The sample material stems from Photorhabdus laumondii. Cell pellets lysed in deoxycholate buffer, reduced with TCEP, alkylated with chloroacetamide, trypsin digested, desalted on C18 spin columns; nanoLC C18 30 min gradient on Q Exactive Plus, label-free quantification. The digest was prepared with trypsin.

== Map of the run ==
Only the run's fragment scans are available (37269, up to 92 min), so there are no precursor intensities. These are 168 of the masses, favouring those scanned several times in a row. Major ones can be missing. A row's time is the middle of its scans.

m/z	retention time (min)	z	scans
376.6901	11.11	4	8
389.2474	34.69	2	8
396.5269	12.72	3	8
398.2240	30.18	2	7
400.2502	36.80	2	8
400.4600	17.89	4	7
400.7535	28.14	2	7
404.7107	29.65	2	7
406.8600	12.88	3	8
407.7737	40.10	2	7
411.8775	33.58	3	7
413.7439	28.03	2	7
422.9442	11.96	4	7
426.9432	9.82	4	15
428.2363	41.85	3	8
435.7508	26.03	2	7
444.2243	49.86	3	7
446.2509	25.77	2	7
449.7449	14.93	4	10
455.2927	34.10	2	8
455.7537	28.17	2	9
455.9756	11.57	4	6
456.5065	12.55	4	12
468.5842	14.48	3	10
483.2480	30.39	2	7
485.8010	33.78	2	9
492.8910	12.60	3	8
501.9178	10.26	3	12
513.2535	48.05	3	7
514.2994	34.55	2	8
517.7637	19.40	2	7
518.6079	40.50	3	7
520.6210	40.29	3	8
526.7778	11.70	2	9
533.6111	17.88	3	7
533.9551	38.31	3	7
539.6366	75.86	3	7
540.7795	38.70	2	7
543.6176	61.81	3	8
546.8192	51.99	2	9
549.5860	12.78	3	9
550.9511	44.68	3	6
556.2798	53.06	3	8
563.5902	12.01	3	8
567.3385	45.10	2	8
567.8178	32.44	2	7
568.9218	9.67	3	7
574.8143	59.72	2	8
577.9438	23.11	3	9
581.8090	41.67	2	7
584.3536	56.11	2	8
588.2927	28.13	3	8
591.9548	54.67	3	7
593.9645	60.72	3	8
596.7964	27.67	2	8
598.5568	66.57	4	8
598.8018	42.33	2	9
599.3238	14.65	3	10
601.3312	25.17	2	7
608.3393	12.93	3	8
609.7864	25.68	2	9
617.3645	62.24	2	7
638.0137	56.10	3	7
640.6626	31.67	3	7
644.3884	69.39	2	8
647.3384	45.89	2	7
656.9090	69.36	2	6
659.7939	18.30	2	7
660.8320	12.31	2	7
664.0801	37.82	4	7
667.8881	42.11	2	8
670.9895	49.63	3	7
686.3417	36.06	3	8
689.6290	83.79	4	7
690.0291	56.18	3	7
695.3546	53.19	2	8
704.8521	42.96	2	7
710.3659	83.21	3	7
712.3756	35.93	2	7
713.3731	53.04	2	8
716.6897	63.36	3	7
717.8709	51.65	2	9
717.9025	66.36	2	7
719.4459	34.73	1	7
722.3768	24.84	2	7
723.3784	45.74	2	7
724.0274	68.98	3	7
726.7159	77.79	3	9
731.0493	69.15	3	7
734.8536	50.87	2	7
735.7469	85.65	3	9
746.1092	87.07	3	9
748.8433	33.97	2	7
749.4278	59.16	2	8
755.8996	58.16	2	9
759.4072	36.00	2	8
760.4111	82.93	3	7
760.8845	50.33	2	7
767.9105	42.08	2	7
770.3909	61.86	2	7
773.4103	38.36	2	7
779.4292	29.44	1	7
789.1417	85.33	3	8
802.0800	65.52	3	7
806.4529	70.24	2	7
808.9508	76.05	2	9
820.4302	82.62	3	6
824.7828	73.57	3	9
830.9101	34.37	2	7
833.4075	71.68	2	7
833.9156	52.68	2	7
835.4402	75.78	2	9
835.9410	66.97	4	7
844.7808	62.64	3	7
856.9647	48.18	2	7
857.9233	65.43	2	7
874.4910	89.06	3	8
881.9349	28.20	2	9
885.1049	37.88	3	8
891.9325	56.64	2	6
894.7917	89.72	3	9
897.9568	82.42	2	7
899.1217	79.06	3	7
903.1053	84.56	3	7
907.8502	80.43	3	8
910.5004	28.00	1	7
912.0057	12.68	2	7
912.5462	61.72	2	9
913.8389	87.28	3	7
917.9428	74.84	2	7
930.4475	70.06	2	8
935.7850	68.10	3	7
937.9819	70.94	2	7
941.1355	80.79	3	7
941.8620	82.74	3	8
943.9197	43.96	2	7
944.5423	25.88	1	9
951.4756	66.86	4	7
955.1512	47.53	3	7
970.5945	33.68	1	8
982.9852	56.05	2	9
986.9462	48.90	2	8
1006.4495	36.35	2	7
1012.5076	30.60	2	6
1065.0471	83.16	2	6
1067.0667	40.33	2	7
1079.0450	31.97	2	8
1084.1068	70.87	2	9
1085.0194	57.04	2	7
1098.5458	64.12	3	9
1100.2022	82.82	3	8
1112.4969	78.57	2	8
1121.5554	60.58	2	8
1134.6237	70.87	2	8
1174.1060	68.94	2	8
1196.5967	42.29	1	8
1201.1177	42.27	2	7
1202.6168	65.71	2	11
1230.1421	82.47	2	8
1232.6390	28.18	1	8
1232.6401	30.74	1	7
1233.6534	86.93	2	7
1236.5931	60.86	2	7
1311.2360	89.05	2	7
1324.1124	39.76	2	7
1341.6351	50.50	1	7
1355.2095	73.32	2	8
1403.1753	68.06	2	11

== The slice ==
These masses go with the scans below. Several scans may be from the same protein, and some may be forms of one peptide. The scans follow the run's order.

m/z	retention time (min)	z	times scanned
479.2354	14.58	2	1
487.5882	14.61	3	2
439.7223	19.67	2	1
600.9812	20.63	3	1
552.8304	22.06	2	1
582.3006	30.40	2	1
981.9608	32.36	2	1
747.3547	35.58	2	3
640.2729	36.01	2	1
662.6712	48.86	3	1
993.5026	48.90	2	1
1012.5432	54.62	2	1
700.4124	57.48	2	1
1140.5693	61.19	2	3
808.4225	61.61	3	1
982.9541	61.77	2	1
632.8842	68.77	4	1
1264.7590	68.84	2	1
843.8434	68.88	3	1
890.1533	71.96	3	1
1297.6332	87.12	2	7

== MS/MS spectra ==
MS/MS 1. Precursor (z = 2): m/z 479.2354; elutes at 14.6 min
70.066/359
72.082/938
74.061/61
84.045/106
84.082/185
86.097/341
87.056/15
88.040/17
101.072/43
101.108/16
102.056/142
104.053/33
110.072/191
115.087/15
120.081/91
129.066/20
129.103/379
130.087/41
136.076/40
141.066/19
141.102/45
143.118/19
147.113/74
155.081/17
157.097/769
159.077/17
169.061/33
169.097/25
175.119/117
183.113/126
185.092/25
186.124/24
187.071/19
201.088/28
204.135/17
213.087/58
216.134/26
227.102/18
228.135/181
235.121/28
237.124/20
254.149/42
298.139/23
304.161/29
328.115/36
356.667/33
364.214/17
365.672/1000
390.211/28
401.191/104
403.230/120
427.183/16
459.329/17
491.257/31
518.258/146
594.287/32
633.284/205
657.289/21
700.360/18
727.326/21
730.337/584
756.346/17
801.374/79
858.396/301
Candidate peptides:
1. VGAPDDVER - 0.99
Protein: Photorhabdus luminescens subsp. laumondii TTO1 complete genome segment 15/17 (plu4226, Q7MZQ1)
Peak assignments: {"70.066": "immonium P", "72.082": "immonium V", "84.045": "immonium E-H2O", "88.040": "immonium D", "101.072": "int GA-CO", "102.056": "immonium E", "129.066": "int GA", "129.103": "a2", "141.102": "int AP-CO", "157.097": "b2", "169.097": "int AP", "175.119": "y1", "185.092": "int PD-CO", "213.087": "int PD", "228.135": "b3", "304.161": "y2", "328.115": "int PDD", "356.667": "y6-H2O++", "365.672": "y6++", "401.191": "y7++", "403.230": "y3", "427.183": "int PDDV", "518.258": "y4", "633.284": "y5", "730.337": "y6", "801.374": "y7", "858.396": "y8"}

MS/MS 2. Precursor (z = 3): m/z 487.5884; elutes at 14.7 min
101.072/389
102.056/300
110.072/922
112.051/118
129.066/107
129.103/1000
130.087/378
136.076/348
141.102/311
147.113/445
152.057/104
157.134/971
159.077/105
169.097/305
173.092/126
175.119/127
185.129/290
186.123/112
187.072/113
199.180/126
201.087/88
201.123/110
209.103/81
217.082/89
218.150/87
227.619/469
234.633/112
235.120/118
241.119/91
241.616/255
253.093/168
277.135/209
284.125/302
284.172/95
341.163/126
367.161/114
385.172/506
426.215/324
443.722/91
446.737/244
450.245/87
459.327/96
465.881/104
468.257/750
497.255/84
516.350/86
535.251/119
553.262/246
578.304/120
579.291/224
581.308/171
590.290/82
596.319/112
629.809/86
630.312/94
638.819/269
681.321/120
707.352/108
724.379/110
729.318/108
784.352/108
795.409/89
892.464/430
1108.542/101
Candidate peptides: none found

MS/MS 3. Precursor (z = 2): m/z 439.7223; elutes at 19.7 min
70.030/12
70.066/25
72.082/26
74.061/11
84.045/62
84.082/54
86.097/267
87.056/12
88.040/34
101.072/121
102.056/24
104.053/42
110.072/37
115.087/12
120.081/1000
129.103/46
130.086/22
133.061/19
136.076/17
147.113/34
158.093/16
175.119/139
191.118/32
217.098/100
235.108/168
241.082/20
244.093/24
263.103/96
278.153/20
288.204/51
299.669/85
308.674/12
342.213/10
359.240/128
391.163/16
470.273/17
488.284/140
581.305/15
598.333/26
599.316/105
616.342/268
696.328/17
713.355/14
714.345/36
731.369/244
Candidate peptides:
1. FDQEALR - 0.99
Protein: Photorhabdus luminescens subsp. laumondii TTO1 complete genome segment 15/17 (plu4226, Q7MZQ1)
Peak assignments: {"84.045": "immonium E-H2O", "86.097": "immonium L/I", "88.040": "immonium D", "101.072": "immonium Q", "102.056": "immonium E", "120.081": "immonium F", "158.093": "y1-NH3", "175.119": "y1", "235.108": "a2", "244.093": "int DQ", "263.103": "b2", "288.204": "y2", "299.669": "y5-H2O++", "308.674": "y5++", "342.213": "y3-NH3", "359.240": "y3", "391.163": "b3", "470.273": "y4-H2O", "488.284": "y4", "598.333": "y5-H2O", "599.316": "y5-NH3", "616.342": "y5", "713.355": "y6-H2O", "714.345": "y6-NH3", "731.369": "y6"}

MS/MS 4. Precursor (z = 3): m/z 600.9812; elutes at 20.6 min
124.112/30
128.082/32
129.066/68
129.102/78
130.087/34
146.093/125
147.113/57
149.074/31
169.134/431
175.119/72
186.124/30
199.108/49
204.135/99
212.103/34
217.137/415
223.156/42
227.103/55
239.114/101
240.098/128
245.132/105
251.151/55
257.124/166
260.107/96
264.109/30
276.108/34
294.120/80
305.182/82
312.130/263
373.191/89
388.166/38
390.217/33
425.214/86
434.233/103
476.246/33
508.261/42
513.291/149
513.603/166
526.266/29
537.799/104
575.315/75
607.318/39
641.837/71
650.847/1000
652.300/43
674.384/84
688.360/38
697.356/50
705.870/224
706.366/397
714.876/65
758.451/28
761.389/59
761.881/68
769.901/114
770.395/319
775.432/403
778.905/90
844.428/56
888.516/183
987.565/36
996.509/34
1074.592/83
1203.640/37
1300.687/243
Candidate peptides:
1. LMQQPESTQRPSLTGK - 0.99
Protein: Shikimate kinase 2 (aroL, Q7N7B0)
Peak assignments: {"129.102": "y1-H2O", "130.087": "y1-NH3", "147.113": "y1", "186.124": "y2-H2O", "199.108": "int PE-CO", "204.135": "y2", "217.137": "a2", "227.103": "int PE", "245.132": "b2", "257.124": "int QQ", "260.107": "int MQ", "305.182": "y3", "373.191": "b3", "388.166": "int MQQ", "537.799": "y10++", "641.837": "y12-H2O++", "650.847": "y12++", "705.870": "y13-H2O++", "706.366": "y13-NH3++", "714.876": "y13++", "758.451": "y7", "769.901": "y14-H2O++", "770.395": "y14-NH3++", "778.905": "y14++", "844.428": "y15++", "987.565": "y9", "1074.592": "y10", "1203.640": "y11", "1300.687": "y12"}

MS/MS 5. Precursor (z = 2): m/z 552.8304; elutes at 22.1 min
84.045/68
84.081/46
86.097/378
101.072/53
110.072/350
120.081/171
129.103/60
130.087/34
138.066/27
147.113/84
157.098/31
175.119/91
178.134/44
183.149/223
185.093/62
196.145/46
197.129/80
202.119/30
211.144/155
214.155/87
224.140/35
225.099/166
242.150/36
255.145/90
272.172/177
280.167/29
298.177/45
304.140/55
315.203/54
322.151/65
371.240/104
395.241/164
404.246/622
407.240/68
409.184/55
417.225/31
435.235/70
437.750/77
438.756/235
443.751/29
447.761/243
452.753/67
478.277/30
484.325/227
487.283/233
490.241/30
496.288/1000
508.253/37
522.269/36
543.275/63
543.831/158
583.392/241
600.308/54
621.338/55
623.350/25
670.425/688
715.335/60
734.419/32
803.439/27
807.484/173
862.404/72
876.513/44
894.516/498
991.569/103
Candidate peptides:
1. LPSHSVIVPR - 0.99
Protein: Beta sliding clamp (dnaN, A0A6L9JUD8)
Peak assignments: {"86.097": "immonium L/I", "110.072": "immonium H", "157.098": "int PS-CO", "175.119": "y1", "183.149": "a2", "185.093": "int PS", "197.129": "int VP", "211.144": "b2", "225.099": "int SH", "255.145": "y2-NH3", "272.172": "y2", "280.167": "b3-H2O", "298.177": "b3", "304.140": "int PSH-H2O", "322.151": "int PSH", "371.240": "y3", "395.241": "y7-H2O++", "404.246": "y7++", "407.240": "a4", "409.184": "int PSHS", "417.225": "b4-H2O", "435.235": "b4", "438.756": "y8-H2O++", "447.761": "y8++", "484.325": "y4", "487.283": "y9-H2O++", "496.288": "y9++", "508.253": "int PSHSV", "522.269": "b5", "583.392": "y5", "621.338": "b6", "670.425": "y6", "734.419": "b7", "807.484": "y7", "876.513": "y8-H2O", "894.516": "y8", "991.569": "y9"}

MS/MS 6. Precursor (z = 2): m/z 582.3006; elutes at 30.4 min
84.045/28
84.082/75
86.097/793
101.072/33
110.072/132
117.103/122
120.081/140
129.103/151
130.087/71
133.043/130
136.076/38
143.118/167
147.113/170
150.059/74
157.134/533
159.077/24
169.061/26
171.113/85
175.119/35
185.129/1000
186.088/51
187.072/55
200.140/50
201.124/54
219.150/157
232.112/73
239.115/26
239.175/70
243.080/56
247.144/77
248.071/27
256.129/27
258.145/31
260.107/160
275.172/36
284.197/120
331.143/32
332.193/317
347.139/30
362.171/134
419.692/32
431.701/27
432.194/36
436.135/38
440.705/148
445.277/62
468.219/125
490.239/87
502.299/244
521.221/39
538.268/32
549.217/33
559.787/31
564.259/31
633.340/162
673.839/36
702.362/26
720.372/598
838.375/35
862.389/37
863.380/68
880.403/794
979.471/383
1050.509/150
Candidate peptides:
1. LAVC[+57.0215]SMGIGQK - 0.99
Protein: Beta sliding clamp (dnaN, A0A6L9JUD8)
Peak assignments: {"84.045": "immonium Q-NH3", "84.082": "immonium K-NH3", "86.097": "immonium L/I", "101.072": "immonium Q", "129.103": "y1-H2O", "130.087": "y1-NH3", "133.043": "immonium C(cam)", "143.118": "int AV-CO", "147.113": "y1", "157.134": "a2", "171.113": "int AV", "185.129": "b2", "186.088": "int GQ", "232.112": "int VC[+57.0215]-CO", "248.071": "int C[+57.0215]S", "258.145": "y2-NH3", "260.107": "int VC[+57.0215]", "275.172": "y2", "284.197": "b3", "331.143": "int AVC[+57.0215]", "332.193": "y3", "347.139": "int VC[+57.0215]S", "431.701": "y8-H2O++", "432.194": "y8-NH3++", "436.135": "int C[+57.0215]SMG", "440.705": "y8++", "445.277": "y4", "490.239": "y9++", "502.299": "y5", "633.340": "y6", "702.362": "y7-H2O", "720.372": "y7", "862.389": "y8-H2O", "863.380": "y8-NH3", "880.403": "y8", "979.471": "y9", "1050.509": "y10"}

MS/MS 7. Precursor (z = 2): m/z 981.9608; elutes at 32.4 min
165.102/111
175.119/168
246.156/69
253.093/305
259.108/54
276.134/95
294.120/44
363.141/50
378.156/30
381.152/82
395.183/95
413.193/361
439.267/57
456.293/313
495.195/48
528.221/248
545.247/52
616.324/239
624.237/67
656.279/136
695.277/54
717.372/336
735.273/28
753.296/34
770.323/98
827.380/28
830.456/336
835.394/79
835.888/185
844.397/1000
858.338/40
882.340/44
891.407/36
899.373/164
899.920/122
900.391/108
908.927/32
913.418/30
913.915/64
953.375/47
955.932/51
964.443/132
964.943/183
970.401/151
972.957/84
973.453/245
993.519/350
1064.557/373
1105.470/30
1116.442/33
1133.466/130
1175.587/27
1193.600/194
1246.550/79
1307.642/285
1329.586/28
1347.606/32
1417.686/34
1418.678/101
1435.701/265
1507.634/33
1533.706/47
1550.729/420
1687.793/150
Candidate peptides:
1. FQHDQNEAYLTC[+57.0215]PLAR - 0.99
Protein: Photorhabdus luminescens subsp. laumondii TTO1 complete genome segment 15/17 (plu4226, Q7MZQ1)
Peak assignments: {"175.119": "y1", "246.156": "y2", "253.093": "int HD", "259.108": "b2-NH3", "276.134": "b2", "381.152": "int QHD", "395.183": "b3-H2O", "413.193": "b3", "439.267": "y4-NH3", "456.293": "y4", "495.195": "int HDQN", "528.221": "b4", "616.324": "y5", "656.279": "b5", "717.372": "y6", "753.296": "b6-NH3", "770.323": "b6", "830.456": "y7", "835.394": "y14-H2O++", "835.888": "y14-NH3++", "844.397": "y14++", "882.340": "b7-NH3", "899.373": "b7", "899.920": "y15-NH3++", "900.391": "b7 iso1", "953.375": "b8-NH3", "970.401": "b8", "972.957": "prec-H2O++", "973.453": "prec-NH3++", "993.519": "y8", "1064.557": "y9", "1105.470": "a9", "1116.442": "b9-NH3", "1133.466": "b9", "1175.587": "y10-H2O", "1193.600": "y10", "1246.550": "b10", "1307.642": "y11", "1329.586": "b11-H2O", "1347.606": "b11", "1417.686": "y12-H2O", "1418.678": "y12-NH3", "1435.701": "y12", "1507.634": "b12", "1533.706": "y13-NH3", "1550.729": "y13", "1687.793": "y14"}

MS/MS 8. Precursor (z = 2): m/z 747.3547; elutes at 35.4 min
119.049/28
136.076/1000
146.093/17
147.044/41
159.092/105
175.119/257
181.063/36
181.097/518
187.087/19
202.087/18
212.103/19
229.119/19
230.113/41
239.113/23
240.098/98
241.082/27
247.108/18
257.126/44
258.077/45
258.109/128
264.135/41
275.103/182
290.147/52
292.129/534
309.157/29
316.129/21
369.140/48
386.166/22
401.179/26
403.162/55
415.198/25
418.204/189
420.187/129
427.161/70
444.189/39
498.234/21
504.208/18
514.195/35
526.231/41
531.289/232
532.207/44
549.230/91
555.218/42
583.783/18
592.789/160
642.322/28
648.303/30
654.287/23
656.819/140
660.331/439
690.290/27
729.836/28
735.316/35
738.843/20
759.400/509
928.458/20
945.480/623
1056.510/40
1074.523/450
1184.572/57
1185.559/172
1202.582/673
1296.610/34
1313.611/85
Candidate peptides:
1. YQQEWVEIQDR - 0.99
Protein: Photorhabdus luminescens subsp. laumondii TTO1 complete genome segment 15/17 (plu4226, Q7MZQ1)
Peak assignments: {"136.076": "immonium Y", "159.092": "immonium W", "175.119": "y1", "229.119": "int VE", "230.113": "int QE-CO", "240.098": "int QE-H2O", "257.126": "int QQ", "258.109": "int QE", "264.135": "a2", "275.103": "b2-NH3", "290.147": "y2", "292.129": "b2", "316.129": "int EW", "386.166": "int QQE", "401.179": "y3-NH3", "403.162": "b3-NH3", "415.198": "int EWV", "418.204": "y3", "420.187": "b3", "444.189": "int QEW", "531.289": "y4", "532.207": "b4-NH3", "549.230": "b4", "592.789": "y9-H2O++", "642.322": "y5-H2O", "656.819": "y10-H2O++", "660.331": "y5", "735.316": "b5", "738.843": "prec-NH3++", "759.400": "y6", "928.458": "y7-NH3", "945.480": "y7", "1056.510": "y8-H2O", "1074.523": "y8", "1184.572": "y9-H2O", "1185.559": "y9-NH3", "1202.582": "y9", "1313.611": "y10-NH3"}

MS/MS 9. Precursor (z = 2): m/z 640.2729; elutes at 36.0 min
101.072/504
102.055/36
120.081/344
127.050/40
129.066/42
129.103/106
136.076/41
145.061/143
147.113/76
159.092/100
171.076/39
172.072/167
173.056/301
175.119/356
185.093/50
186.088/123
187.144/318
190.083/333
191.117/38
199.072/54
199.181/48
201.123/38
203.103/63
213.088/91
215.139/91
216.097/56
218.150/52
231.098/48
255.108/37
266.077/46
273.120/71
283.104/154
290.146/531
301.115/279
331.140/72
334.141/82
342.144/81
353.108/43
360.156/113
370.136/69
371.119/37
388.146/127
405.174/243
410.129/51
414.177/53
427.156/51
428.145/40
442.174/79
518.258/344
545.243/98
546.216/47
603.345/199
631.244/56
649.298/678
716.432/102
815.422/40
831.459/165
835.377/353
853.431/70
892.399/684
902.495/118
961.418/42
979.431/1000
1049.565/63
Candidate peptides:
1. DGQSGWMLDDR - 0.99
Protein: Photorhabdus luminescens subsp. laumondii TTO1 complete genome segment 15/17 (plu4226, Q7MZQ1)
Peak assignments: {"101.072": "immonium Q", "145.061": "a2", "159.092": "immonium W", "173.056": "b2", "175.119": "y1", "186.088": "int GQ", "216.097": "int QS", "273.120": "a3", "283.104": "b3-H2O", "290.146": "y2", "301.115": "b3", "331.140": "int SGW", "360.156": "a4", "370.136": "b4-H2O", "371.119": "b4-NH3", "388.146": "b4", "405.174": "y3", "427.156": "b5-H2O", "428.145": "b5-NH3", "518.258": "y4", "545.243": "y9-H2O++", "631.244": "b6", "649.298": "y5", "835.377": "y6", "892.399": "y7", "961.418": "y8-H2O", "979.431": "y8"}
Likely also present: ETFADIGQTVAK/2 at m/z 640.33, with y1 147.113, y2 218.150, b2 231.098, y6 603.345, y7 716.432, y8 831.459, y9 902.495, y10 1049.565

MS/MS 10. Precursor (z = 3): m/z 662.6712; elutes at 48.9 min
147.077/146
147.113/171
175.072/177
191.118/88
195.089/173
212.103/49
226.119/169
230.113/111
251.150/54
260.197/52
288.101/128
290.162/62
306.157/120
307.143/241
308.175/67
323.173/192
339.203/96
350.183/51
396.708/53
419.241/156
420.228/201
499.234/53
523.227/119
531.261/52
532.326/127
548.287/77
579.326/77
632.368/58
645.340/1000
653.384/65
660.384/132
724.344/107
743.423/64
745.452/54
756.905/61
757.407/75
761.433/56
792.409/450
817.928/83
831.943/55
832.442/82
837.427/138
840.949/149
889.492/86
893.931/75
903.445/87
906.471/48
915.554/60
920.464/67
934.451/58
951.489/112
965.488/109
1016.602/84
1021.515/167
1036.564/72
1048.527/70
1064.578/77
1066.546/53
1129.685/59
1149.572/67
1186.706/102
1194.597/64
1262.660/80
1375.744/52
Candidate peptides:
1. SSMPAHLLQTQFPQLC[+57.0215]K - 0.99
Protein: Photorhabdus luminescens subsp. laumondii TTO1 complete genome segment 15/17 (plu4226, Q7MZQ1)
Peak assignments: {"147.077": "a2", "147.113": "y1", "175.072": "b2", "212.103": "int QT-H2O", "226.119": "int PQ", "230.113": "int QT", "251.150": "int HL", "288.101": "b3-H2O", "306.157": "int PAH", "307.143": "y2", "323.173": "y5++", "339.203": "int PQL", "396.708": "y6++", "419.241": "int PAHL", "420.228": "y3", "499.234": "int PQLC[+57.0215]", "531.261": "y4-NH3", "532.326": "int PAHLL", "548.287": "y4", "645.340": "y5", "660.384": "int PAHLLQ", "724.344": "b7", "756.905": "y12++", "757.407": "y12++ iso1", "792.409": "y6", "832.442": "y14-NH3++", "837.427": "b8", "840.949": "y14++", "903.445": "y7-NH3", "906.471": "y15++", "920.464": "y7", "965.488": "b9", "1021.515": "y8", "1048.527": "b10-H2O", "1066.546": "b10", "1149.572": "y9", "1194.597": "b11", "1262.660": "y10", "1375.744": "y11"}

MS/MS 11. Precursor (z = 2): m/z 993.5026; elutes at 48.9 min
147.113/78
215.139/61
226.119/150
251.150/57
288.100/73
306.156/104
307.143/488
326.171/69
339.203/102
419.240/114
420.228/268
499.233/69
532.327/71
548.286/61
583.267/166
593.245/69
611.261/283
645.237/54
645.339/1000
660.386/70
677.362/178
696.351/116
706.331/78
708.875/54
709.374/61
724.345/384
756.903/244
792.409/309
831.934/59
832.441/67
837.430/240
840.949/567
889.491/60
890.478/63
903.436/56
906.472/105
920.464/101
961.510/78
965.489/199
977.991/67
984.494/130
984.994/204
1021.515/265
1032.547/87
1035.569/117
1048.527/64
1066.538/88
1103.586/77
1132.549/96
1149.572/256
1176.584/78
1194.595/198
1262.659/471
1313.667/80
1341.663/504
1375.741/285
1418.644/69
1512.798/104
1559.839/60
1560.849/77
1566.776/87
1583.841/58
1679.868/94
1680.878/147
Same neutral mass as scan 10, in a different charge state and at about the same time. The peaks in common include that scan's y7, y8, y9, y10, y11, y12++, y14++ and y15++.
Candidate peptides:
1. SSMPAHLLQTQFPQLC[+57.0215]K - 0.99
Protein: Photorhabdus luminescens subsp. laumondii TTO1 complete genome segment 15/17 (plu4226, Q7MZQ1)
Peak assignments: {"147.113": "y1", "226.119": "int PQ", "251.150": "int HL", "288.100": "b3-H2O", "306.156": "int PAH", "307.143": "y2", "339.203": "int PQL", "419.240": "int PAHL", "420.228": "y3", "499.233": "int PQLC[+57.0215]", "532.327": "int PAHLL", "548.286": "y4", "583.267": "a6", "593.245": "b6-H2O", "611.261": "b6", "645.339": "y5", "660.386": "int PAHLLQ", "696.351": "a7", "706.331": "b7-H2O", "724.345": "b7", "756.903": "y12++", "792.409": "y6", "832.441": "y14-NH3++", "837.430": "b8", "840.949": "y14++", "903.436": "y7-NH3", "906.472": "y15++", "920.464": "y7", "965.489": "b9", "984.494": "prec-H2O++", "984.994": "prec-NH3++", "1021.515": "y8", "1048.527": "b10-H2O", "1066.538": "b10", "1132.549": "y9-NH3", "1149.572": "y9", "1176.584": "b11-H2O", "1194.595": "b11", "1262.659": "y10", "1313.667": "a12", "1341.663": "b12", "1375.741": "y11", "1512.798": "y12", "1566.776": "b14", "1583.841": "y13", "1679.868": "b15", "1680.878": "y14"}

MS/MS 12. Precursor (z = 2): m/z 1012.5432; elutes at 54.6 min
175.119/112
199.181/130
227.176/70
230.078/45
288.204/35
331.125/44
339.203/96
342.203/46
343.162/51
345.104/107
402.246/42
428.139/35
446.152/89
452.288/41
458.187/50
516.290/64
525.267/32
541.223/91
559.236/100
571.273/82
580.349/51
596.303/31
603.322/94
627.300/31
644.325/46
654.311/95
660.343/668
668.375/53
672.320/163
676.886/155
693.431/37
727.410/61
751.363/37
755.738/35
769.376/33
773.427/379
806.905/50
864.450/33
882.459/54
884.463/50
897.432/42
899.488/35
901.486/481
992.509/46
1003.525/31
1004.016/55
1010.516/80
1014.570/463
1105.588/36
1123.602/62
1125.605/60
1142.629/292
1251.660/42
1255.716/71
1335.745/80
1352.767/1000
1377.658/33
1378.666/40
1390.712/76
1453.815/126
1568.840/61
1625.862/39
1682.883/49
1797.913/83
Candidate peptides:
1. LLDGGDTPLQLQIGSNNIR - 0.99
Protein: Beta sliding clamp (dnaN, A0A6L9JUD8)
Peak assignments: {"175.119": "y1", "199.181": "a2", "227.176": "b2", "230.078": "int DGG", "288.204": "y2", "331.125": "int GGDT", "339.203": "int PLQ", "342.203": "b3", "343.162": "int LDGG", "345.104": "int DGGD", "402.246": "y3", "452.288": "int PLQL", "516.290": "y4", "571.273": "b6", "580.349": "int PLQLQ", "603.322": "y5", "644.325": "a7", "654.311": "b7-H2O", "660.343": "y6", "668.375": "y12-NH3++", "672.320": "b7", "676.886": "y12++", "693.431": "int PLQLQI", "727.410": "y13++", "751.363": "b8-H2O", "769.376": "b8", "773.427": "y7", "864.450": "b9-H2O", "882.459": "b9", "884.463": "y8-NH3", "901.486": "y8", "992.509": "b10-H2O", "1010.516": "b10", "1014.570": "y9", "1105.588": "b11-H2O", "1123.602": "b11", "1125.605": "y10-NH3", "1142.629": "y10", "1251.660": "b12", "1255.716": "y11", "1335.745": "y12-NH3", "1352.767": "y12", "1453.815": "y13", "1568.840": "y14", "1625.862": "y15", "1682.883": "y16", "1797.913": "y17"}

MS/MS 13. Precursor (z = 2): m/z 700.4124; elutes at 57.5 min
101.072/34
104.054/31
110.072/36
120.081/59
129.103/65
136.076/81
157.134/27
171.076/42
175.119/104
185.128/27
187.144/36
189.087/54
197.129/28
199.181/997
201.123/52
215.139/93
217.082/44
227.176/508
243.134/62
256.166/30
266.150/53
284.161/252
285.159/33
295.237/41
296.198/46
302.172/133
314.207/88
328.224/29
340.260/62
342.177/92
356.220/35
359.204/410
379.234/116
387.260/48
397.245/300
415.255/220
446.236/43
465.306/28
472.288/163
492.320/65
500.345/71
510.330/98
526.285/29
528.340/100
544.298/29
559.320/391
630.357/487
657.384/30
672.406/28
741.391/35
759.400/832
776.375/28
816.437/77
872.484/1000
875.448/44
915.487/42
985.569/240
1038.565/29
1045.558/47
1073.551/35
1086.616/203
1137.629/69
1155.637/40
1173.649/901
Candidate peptides:
1. LISTLLEASLPSR - 0.99
Protein: Photorhabdus luminescens subsp. laumondii TTO1 complete genome segment 15/17 (plu4226, Q7MZQ1)
Peak assignments: {"171.076": "int ST-H2O", "175.119": "y1", "187.144": "int TL-CO", "189.087": "int ST", "197.129": "int TL-H2O", "199.181": "a2", "201.123": "int IS", "215.139": "int TL", "227.176": "b2", "243.134": "int LE", "284.161": "int IST-H2O", "285.159": "int IST-H2O iso1", "296.198": "b3-H2O", "302.172": "int IST", "314.207": "b3", "328.224": "int TLL", "342.177": "y3-NH3", "356.220": "int LLE", "359.204": "y3", "387.260": "a4", "397.245": "b4-H2O", "415.255": "b4", "472.288": "y4", "500.345": "a5", "510.330": "b5-H2O", "528.340": "b5", "559.320": "y5", "630.357": "y6", "741.391": "y7-H2O", "759.400": "y7", "872.484": "y8", "985.569": "y9", "1086.616": "y10", "1155.637": "y11-H2O", "1173.649": "y11"}

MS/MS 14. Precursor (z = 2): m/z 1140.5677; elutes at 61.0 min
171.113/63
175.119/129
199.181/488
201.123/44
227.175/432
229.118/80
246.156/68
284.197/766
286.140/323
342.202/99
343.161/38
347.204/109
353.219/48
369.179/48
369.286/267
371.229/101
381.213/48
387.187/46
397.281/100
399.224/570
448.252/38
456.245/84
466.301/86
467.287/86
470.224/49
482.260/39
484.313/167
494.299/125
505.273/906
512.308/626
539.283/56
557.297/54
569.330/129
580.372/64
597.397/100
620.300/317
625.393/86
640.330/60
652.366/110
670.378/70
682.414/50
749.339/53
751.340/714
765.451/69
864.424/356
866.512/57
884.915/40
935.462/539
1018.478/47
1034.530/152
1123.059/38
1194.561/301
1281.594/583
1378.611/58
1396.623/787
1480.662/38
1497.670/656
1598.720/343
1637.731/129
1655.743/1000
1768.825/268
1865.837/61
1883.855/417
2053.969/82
Candidate peptides: none found
A peptide near this m/z would explain some peaks: IIGIDLGTTNSC[+57.0215]VAIMDGTTAR/2 at m/z 1140.07, with y1 175.119, b2 227.175, y2 246.156, b3 284.197, y3 347.204, b4 397.281, y4 448.252, y5 505.273, b5 512.308, y6 620.300, b6 625.393, b7 682.414, y7 751.340, y8 864.424, y9 935.462, y10 1034.530, y11 1194.561, y12 1281.594

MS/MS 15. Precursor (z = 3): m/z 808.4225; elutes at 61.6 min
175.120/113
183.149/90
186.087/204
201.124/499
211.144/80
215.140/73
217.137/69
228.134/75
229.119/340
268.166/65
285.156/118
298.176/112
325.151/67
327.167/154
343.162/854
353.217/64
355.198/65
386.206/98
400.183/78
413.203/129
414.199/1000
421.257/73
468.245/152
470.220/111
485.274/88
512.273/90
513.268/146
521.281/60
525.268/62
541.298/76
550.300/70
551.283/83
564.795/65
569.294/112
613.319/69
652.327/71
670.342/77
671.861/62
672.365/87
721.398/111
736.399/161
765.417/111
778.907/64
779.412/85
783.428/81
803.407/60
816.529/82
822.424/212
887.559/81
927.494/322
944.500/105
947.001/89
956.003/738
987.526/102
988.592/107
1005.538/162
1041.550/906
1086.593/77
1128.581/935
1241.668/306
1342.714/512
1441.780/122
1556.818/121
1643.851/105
Candidate peptides:
1. DLNAVGPLSDVTISPHASVEVFR - 0.99
Protein: JHE-like toxin PirA (GPY51_18895, A0A6L9JT69)
Peak assignments: {"175.120": "y1", "183.149": "int PL-CO", "186.087": "int NA", "201.124": "a2", "211.144": "int PL", "215.140": "int TI", "228.134": "int LN", "229.119": "b2", "268.166": "int GPL", "285.156": "int NAV", "298.176": "int PLS", "325.151": "b3-H2O", "343.162": "b3", "355.198": "int GPLS", "386.206": "a4", "413.203": "int PLSD", "414.199": "b4", "421.257": "y3", "485.274": "a5", "512.273": "y9-H2O++", "513.268": "b5", "521.281": "y9++", "550.300": "y4", "564.795": "y10++", "613.319": "int PLSDVT", "671.861": "y12++", "672.365": "y12++ iso1", "721.398": "y13++", "736.399": "y6", "778.907": "y14++", "779.412": "y14++ iso1", "822.424": "y15++", "927.494": "y17++", "944.500": "y8", "947.001": "y18-H2O++", "956.003": "y18++", "1005.538": "y19++", "1041.550": "y9", "1128.581": "y10", "1241.668": "y11", "1342.714": "y12", "1441.780": "y13", "1556.818": "y14", "1643.851": "y15"}

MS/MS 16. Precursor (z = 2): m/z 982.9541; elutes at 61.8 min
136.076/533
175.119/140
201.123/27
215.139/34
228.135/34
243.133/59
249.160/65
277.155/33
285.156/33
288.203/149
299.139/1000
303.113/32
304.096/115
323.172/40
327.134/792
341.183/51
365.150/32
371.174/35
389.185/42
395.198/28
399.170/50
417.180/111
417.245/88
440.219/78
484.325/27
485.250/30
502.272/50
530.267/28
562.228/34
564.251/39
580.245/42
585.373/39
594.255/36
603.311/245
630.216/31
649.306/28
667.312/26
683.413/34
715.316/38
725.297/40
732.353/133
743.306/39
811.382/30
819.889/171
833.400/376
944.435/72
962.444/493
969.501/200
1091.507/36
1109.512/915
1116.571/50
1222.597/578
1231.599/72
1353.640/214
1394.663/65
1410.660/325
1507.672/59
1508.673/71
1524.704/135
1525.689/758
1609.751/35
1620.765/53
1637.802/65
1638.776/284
Candidate peptides:
1. YYLN[+0.9840]GMLFETEGEELR - 0.99
Protein: Beta sliding clamp (dnaN, A0A6L9JUD8)
Peak assignments: {"136.076": "immonium Y", "175.119": "y1", "215.139": "int EL-CO", "243.133": "int EL", "249.160": "int YL-CO", "277.155": "int YL", "288.203": "y2", "299.139": "a2", "304.096": "int N[+0.9840]GM", "327.134": "b2", "417.180": "int LN[+0.9840]GM", "417.245": "y3", "440.219": "b3", "594.255": "b5-H2O", "603.311": "y5", "715.316": "a6", "725.297": "b6-H2O", "732.353": "y6", "743.306": "b6", "811.382": "y14-NH3++", "819.889": "y14++", "833.400": "y7", "944.435": "y8-H2O", "962.444": "y8", "1091.507": "y9-H2O", "1109.512": "y9", "1222.597": "y10", "1353.640": "y11", "1410.660": "y12", "1507.672": "y13-H2O", "1508.673": "y13-H2O iso1", "1525.689": "y13", "1620.765": "y14-H2O", "1638.776": "y14"}

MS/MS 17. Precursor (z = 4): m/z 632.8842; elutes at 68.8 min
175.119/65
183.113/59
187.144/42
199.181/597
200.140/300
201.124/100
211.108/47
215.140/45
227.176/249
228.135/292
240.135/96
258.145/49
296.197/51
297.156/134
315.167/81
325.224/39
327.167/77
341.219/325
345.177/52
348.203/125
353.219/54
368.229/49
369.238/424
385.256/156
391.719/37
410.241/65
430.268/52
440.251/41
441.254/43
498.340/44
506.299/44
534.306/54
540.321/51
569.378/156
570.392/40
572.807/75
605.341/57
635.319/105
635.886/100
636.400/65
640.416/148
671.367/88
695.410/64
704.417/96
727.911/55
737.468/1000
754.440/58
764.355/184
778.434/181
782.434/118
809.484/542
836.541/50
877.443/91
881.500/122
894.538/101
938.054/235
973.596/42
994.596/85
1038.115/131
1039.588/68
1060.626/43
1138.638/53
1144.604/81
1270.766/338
Candidate peptides:
1. LINLSLSGIPLHPLSHVPAAIPLR - 0.99
Protein: Photorhabdus luminescens subsp. laumondii TTO1 complete genome segment 15/17 (plu4226, Q7MZQ1)
Peak assignments: {"175.119": "y1", "183.113": "int LS-H2O", "199.181": "a2", "200.140": "int IN-CO", "201.124": "int LS", "227.176": "b2", "228.135": "int IN", "240.135": "int PAA", "258.145": "int LSG", "297.156": "int NLS-H2O", "315.167": "int NLS", "341.219": "b3", "345.177": "int SLSG", "348.203": "int PLH", "353.219": "int PAAI", "368.229": "y3-NH3", "369.238": "y7++", "385.256": "y3", "498.340": "y4", "534.306": "int PLSHV", "569.378": "y5", "635.886": "y12++", "640.416": "y6", "695.410": "y13-H2O++", "704.417": "y13++", "737.468": "y7", "809.484": "y15++", "836.541": "y8", "894.538": "y17++", "938.054": "y18++", "973.596": "y9", "994.596": "y19++", "1038.115": "y20++", "1060.626": "y10", "1270.766": "y12"}
Likely also present: GITVNVVAPGLIETDMLR/3 at m/z 633.35, with y5 635.319, b8 754.440, y6 764.355, y7 877.443, y10 1144.604

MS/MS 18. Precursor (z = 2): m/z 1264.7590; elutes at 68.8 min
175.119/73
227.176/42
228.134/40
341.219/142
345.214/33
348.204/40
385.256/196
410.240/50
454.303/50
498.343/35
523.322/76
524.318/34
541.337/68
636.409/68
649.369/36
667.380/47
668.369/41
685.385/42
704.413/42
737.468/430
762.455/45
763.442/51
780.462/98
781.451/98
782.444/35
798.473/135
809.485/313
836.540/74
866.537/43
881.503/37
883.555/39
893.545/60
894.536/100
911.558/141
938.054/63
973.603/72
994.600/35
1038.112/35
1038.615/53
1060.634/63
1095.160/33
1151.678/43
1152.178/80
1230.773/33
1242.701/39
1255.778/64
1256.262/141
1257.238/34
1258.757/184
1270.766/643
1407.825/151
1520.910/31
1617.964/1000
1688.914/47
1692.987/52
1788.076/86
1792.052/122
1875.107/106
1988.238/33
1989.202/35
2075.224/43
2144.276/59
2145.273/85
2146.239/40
The same neutral mass as scan 17, in a different charge state and at about the same time. The peaks in common include that scan's y10, y12, y13++, y15++, y17++, y18++, y19++ and y20++.
Candidate peptides:
1. LINLSLSGIPLHPLSHVPAAIPLR - 0.99
Protein: Photorhabdus luminescens subsp. laumondii TTO1 complete genome segment 15/17 (plu4226, Q7MZQ1)
Peak assignments: {"175.119": "y1", "227.176": "b2", "228.134": "int IN", "341.219": "b3", "348.204": "int PLH", "385.256": "y3", "454.303": "b4", "498.343": "y4", "523.322": "b5-H2O", "524.318": "b5-H2O iso1", "541.337": "b5", "636.409": "b6-H2O", "704.413": "y13++", "737.468": "y7", "780.462": "b8-H2O", "781.451": "b8-NH3", "782.444": "b8-NH3 iso1", "798.473": "b8", "809.485": "y15++", "836.540": "y8", "883.555": "a9", "893.545": "b9-H2O", "894.536": "y17++", "911.558": "b9", "938.054": "y18++", "973.603": "y9", "994.600": "y19++", "1038.112": "y20++", "1038.615": "y20++ iso1", "1060.634": "y10", "1151.678": "y22++", "1152.178": "y22++ iso1", "1230.773": "a12", "1256.262": "prec-NH3++", "1258.757": "b12", "1270.766": "y12", "1407.825": "y13", "1520.910": "y14", "1617.964": "y15", "1692.987": "b16", "1788.076": "y17", "1792.052": "b17", "1875.107": "y18", "2075.224": "y20", "2144.276": "b21", "2145.273": "b21 iso1"}

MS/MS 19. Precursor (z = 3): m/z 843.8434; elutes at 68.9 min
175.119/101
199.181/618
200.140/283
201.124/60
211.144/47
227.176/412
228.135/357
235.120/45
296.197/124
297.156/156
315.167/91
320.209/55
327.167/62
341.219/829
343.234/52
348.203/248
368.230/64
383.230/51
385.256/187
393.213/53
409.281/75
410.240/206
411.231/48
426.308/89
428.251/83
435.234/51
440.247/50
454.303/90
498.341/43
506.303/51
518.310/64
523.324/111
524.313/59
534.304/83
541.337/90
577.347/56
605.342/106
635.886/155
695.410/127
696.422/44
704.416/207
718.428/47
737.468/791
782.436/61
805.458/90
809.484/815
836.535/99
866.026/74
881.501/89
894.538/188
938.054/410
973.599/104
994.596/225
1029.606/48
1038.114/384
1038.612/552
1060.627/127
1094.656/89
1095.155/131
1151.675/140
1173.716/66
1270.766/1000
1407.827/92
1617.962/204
Candidate peptides:
1. LINLSLSGIPLHPLSHVPAAIPLR isolated at M+1 - 0.99
Protein: Photorhabdus luminescens subsp. laumondii TTO1 complete genome segment 15/17 (plu4226, Q7MZQ1)
Peak assignments: {"175.119": "y1", "199.181": "a2", "200.140": "int IN-CO", "201.124": "int LS", "211.144": "int IP", "227.176": "b2", "228.135": "int IN", "235.120": "int HP", "297.156": "int NLS-H2O", "315.167": "int NLS", "341.219": "b3", "348.203": "int PLH", "368.230": "y3-NH3", "385.256": "y3", "426.308": "a4", "428.251": "int INLS", "435.234": "int HPLS", "454.303": "b4", "498.341": "y4", "523.324": "b5-H2O", "524.313": "b5-NH3", "534.304": "int PLSHV", "541.337": "b5", "635.886": "y12++", "695.410": "y13-H2O++", "704.416": "y13++", "737.468": "y7", "809.484": "y15++", "836.535": "y8", "866.026": "y16++", "894.538": "y17++", "938.054": "y18++", "973.599": "y9", "994.596": "y19++", "1029.606": "y20-NH3++", "1038.114": "y20++", "1038.612": "y20++ iso1", "1060.627": "y10", "1094.656": "y21++", "1095.155": "y21++ iso1", "1151.675": "y22++", "1173.716": "y11", "1270.766": "y12", "1407.827": "y13", "1617.962": "y15"}

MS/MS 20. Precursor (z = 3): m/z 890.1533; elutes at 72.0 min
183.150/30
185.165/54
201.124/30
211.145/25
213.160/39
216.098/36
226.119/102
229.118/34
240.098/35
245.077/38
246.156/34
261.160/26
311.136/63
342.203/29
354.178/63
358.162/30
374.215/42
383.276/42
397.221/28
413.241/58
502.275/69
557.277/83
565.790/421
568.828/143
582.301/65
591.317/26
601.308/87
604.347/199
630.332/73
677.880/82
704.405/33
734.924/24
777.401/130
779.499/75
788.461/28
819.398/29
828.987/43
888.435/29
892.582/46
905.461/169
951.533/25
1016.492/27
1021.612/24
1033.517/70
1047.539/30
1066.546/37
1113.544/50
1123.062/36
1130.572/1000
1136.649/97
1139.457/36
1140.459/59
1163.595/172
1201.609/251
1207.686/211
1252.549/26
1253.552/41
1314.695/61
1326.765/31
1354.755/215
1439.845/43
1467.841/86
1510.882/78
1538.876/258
Candidate peptides:
1. ILRPLWIEDAFLAPQQFQQQAR - 0.99
Protein: Photorhabdus luminescens subsp. laumondii TTO1 complete genome segment 15/17 (plu4226, Q7MZQ1)
Peak assignments: {"183.150": "int PL-CO", "211.145": "int PL", "226.119": "int PQ", "245.077": "int ED", "246.156": "y2", "261.160": "int FL", "354.178": "int PQQ", "358.162": "int IED", "374.215": "y3", "383.276": "b3", "397.221": "int PLW", "502.275": "y4", "557.277": "y9-NH3++", "565.790": "y9++", "568.828": "b9++", "601.308": "y10++", "604.347": "b10++", "630.332": "y5", "677.880": "b11++", "777.401": "y6", "779.499": "b6", "888.435": "y7-NH3", "892.582": "b7", "905.461": "y7", "1016.492": "y8-NH3", "1021.612": "b8", "1033.517": "y8", "1113.544": "y9-NH3", "1130.572": "y9", "1136.649": "b9", "1201.609": "y10", "1207.686": "b10", "1314.695": "y11", "1326.765": "a11", "1354.755": "b11", "1439.845": "a12", "1467.841": "b12", "1510.882": "a13", "1538.876": "b13"}

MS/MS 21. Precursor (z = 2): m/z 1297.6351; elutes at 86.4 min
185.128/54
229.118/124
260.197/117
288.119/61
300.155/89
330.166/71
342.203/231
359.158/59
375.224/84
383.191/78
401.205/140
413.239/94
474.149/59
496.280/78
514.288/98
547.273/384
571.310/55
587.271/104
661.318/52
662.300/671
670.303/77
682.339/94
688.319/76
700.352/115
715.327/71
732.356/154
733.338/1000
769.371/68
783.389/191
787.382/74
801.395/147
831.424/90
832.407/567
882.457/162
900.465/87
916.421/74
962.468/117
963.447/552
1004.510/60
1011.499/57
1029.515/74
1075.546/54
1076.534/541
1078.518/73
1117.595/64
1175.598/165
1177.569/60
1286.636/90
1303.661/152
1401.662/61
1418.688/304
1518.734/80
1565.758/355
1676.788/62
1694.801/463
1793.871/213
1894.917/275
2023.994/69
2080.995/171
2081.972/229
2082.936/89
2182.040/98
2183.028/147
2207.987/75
Candidate peptides: unassigned

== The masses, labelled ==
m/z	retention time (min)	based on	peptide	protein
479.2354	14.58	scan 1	VGAPDDVER	Photorhabdus luminescens subsp. laumondii TTO1 complete genome segment 15/17 (Q7MZQ1)
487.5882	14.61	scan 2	unknown	-
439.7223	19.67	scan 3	FDQEALR	Photorhabdus luminescens subsp. laumondii TTO1 complete genome segment 15/17 (Q7MZQ1)
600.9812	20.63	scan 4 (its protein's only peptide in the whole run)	LMQQPESTQRPSLTGK	aroL (rests on one peptide)
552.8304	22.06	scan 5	LPSHSVIVPR	dnaN
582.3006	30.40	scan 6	LAVC[+57.0215]SMGIGQK	dnaN
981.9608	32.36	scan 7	FQHDQNEAYLTC[+57.0215]PLAR	Photorhabdus luminescens subsp. laumondii TTO1 complete genome segment 15/17 (Q7MZQ1)
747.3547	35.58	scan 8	YQQEWVEIQDR	Photorhabdus luminescens subsp. laumondii TTO1 complete genome segment 15/17 (Q7MZQ1)
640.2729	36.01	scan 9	DGQSGWMLDDR	Photorhabdus luminescens subsp. laumondii TTO1 complete genome segment 15/17 (Q7MZQ1)
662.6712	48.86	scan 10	SSMPAHLLQTQFPQLC[+57.0215]K	Photorhabdus luminescens subsp. laumondii TTO1 complete genome segment 15/17 (Q7MZQ1)
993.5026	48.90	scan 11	SSMPAHLLQTQFPQLC[+57.0215]K	Photorhabdus luminescens subsp. laumondii TTO1 complete genome segment 15/17 (Q7MZQ1)
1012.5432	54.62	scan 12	LLDGGDTPLQLQIGSNNIR	dnaN
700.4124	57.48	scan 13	LISTLLEASLPSR	Photorhabdus luminescens subsp. laumondii TTO1 complete genome segment 15/17 (Q7MZQ1)
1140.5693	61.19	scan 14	unknown	-
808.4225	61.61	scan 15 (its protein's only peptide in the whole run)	DLNAVGPLSDVTISPHASVEVFR	JHE-like toxin PirA (A0A6L9JT69) (rests on one peptide)
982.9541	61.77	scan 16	YYLN[+0.9840]GMLFETEGEELR	dnaN
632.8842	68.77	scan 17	LINLSLSGIPLHPLSHVPAAIPLR	Photorhabdus luminescens subsp. laumondii TTO1 complete genome segment 15/17 (Q7MZQ1)
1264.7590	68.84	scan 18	LINLSLSGIPLHPLSHVPAAIPLR	Photorhabdus luminescens subsp. laumondii TTO1 complete genome segment 15/17 (Q7MZQ1)
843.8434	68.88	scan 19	LINLSLSGIPLHPLSHVPAAIPLR isolated at M+1	Photorhabdus luminescens subsp. laumondii TTO1 complete genome segment 15/17 (Q7MZQ1)
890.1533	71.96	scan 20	ILRPLWIEDAFLAPQQFQQQAR	Photorhabdus luminescens subsp. laumondii TTO1 complete genome segment 15/17 (Q7MZQ1)
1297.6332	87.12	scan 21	unknown	-

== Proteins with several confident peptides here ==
- Scans 1, 3, 7, 8, 9, 10, 11, 13, 17, 18, 19 and 20: 9 peptides of Photorhabdus luminescens subsp. laumondii TTO1 complete genome segment 15/17 (plu4226, Q7MZQ1). These scans cover residues 4-25, 50-56, 132-142, 161-176, 180-190, 312-324 and 359-408 of its 453 residues.
- Scans 5, 6, 12 and 16: 4 peptides of Beta sliding clamp (dnaN, A0A6L9JUD8). These scans cover residues 153-168, 177-197 and 206-224 of its 366 residues.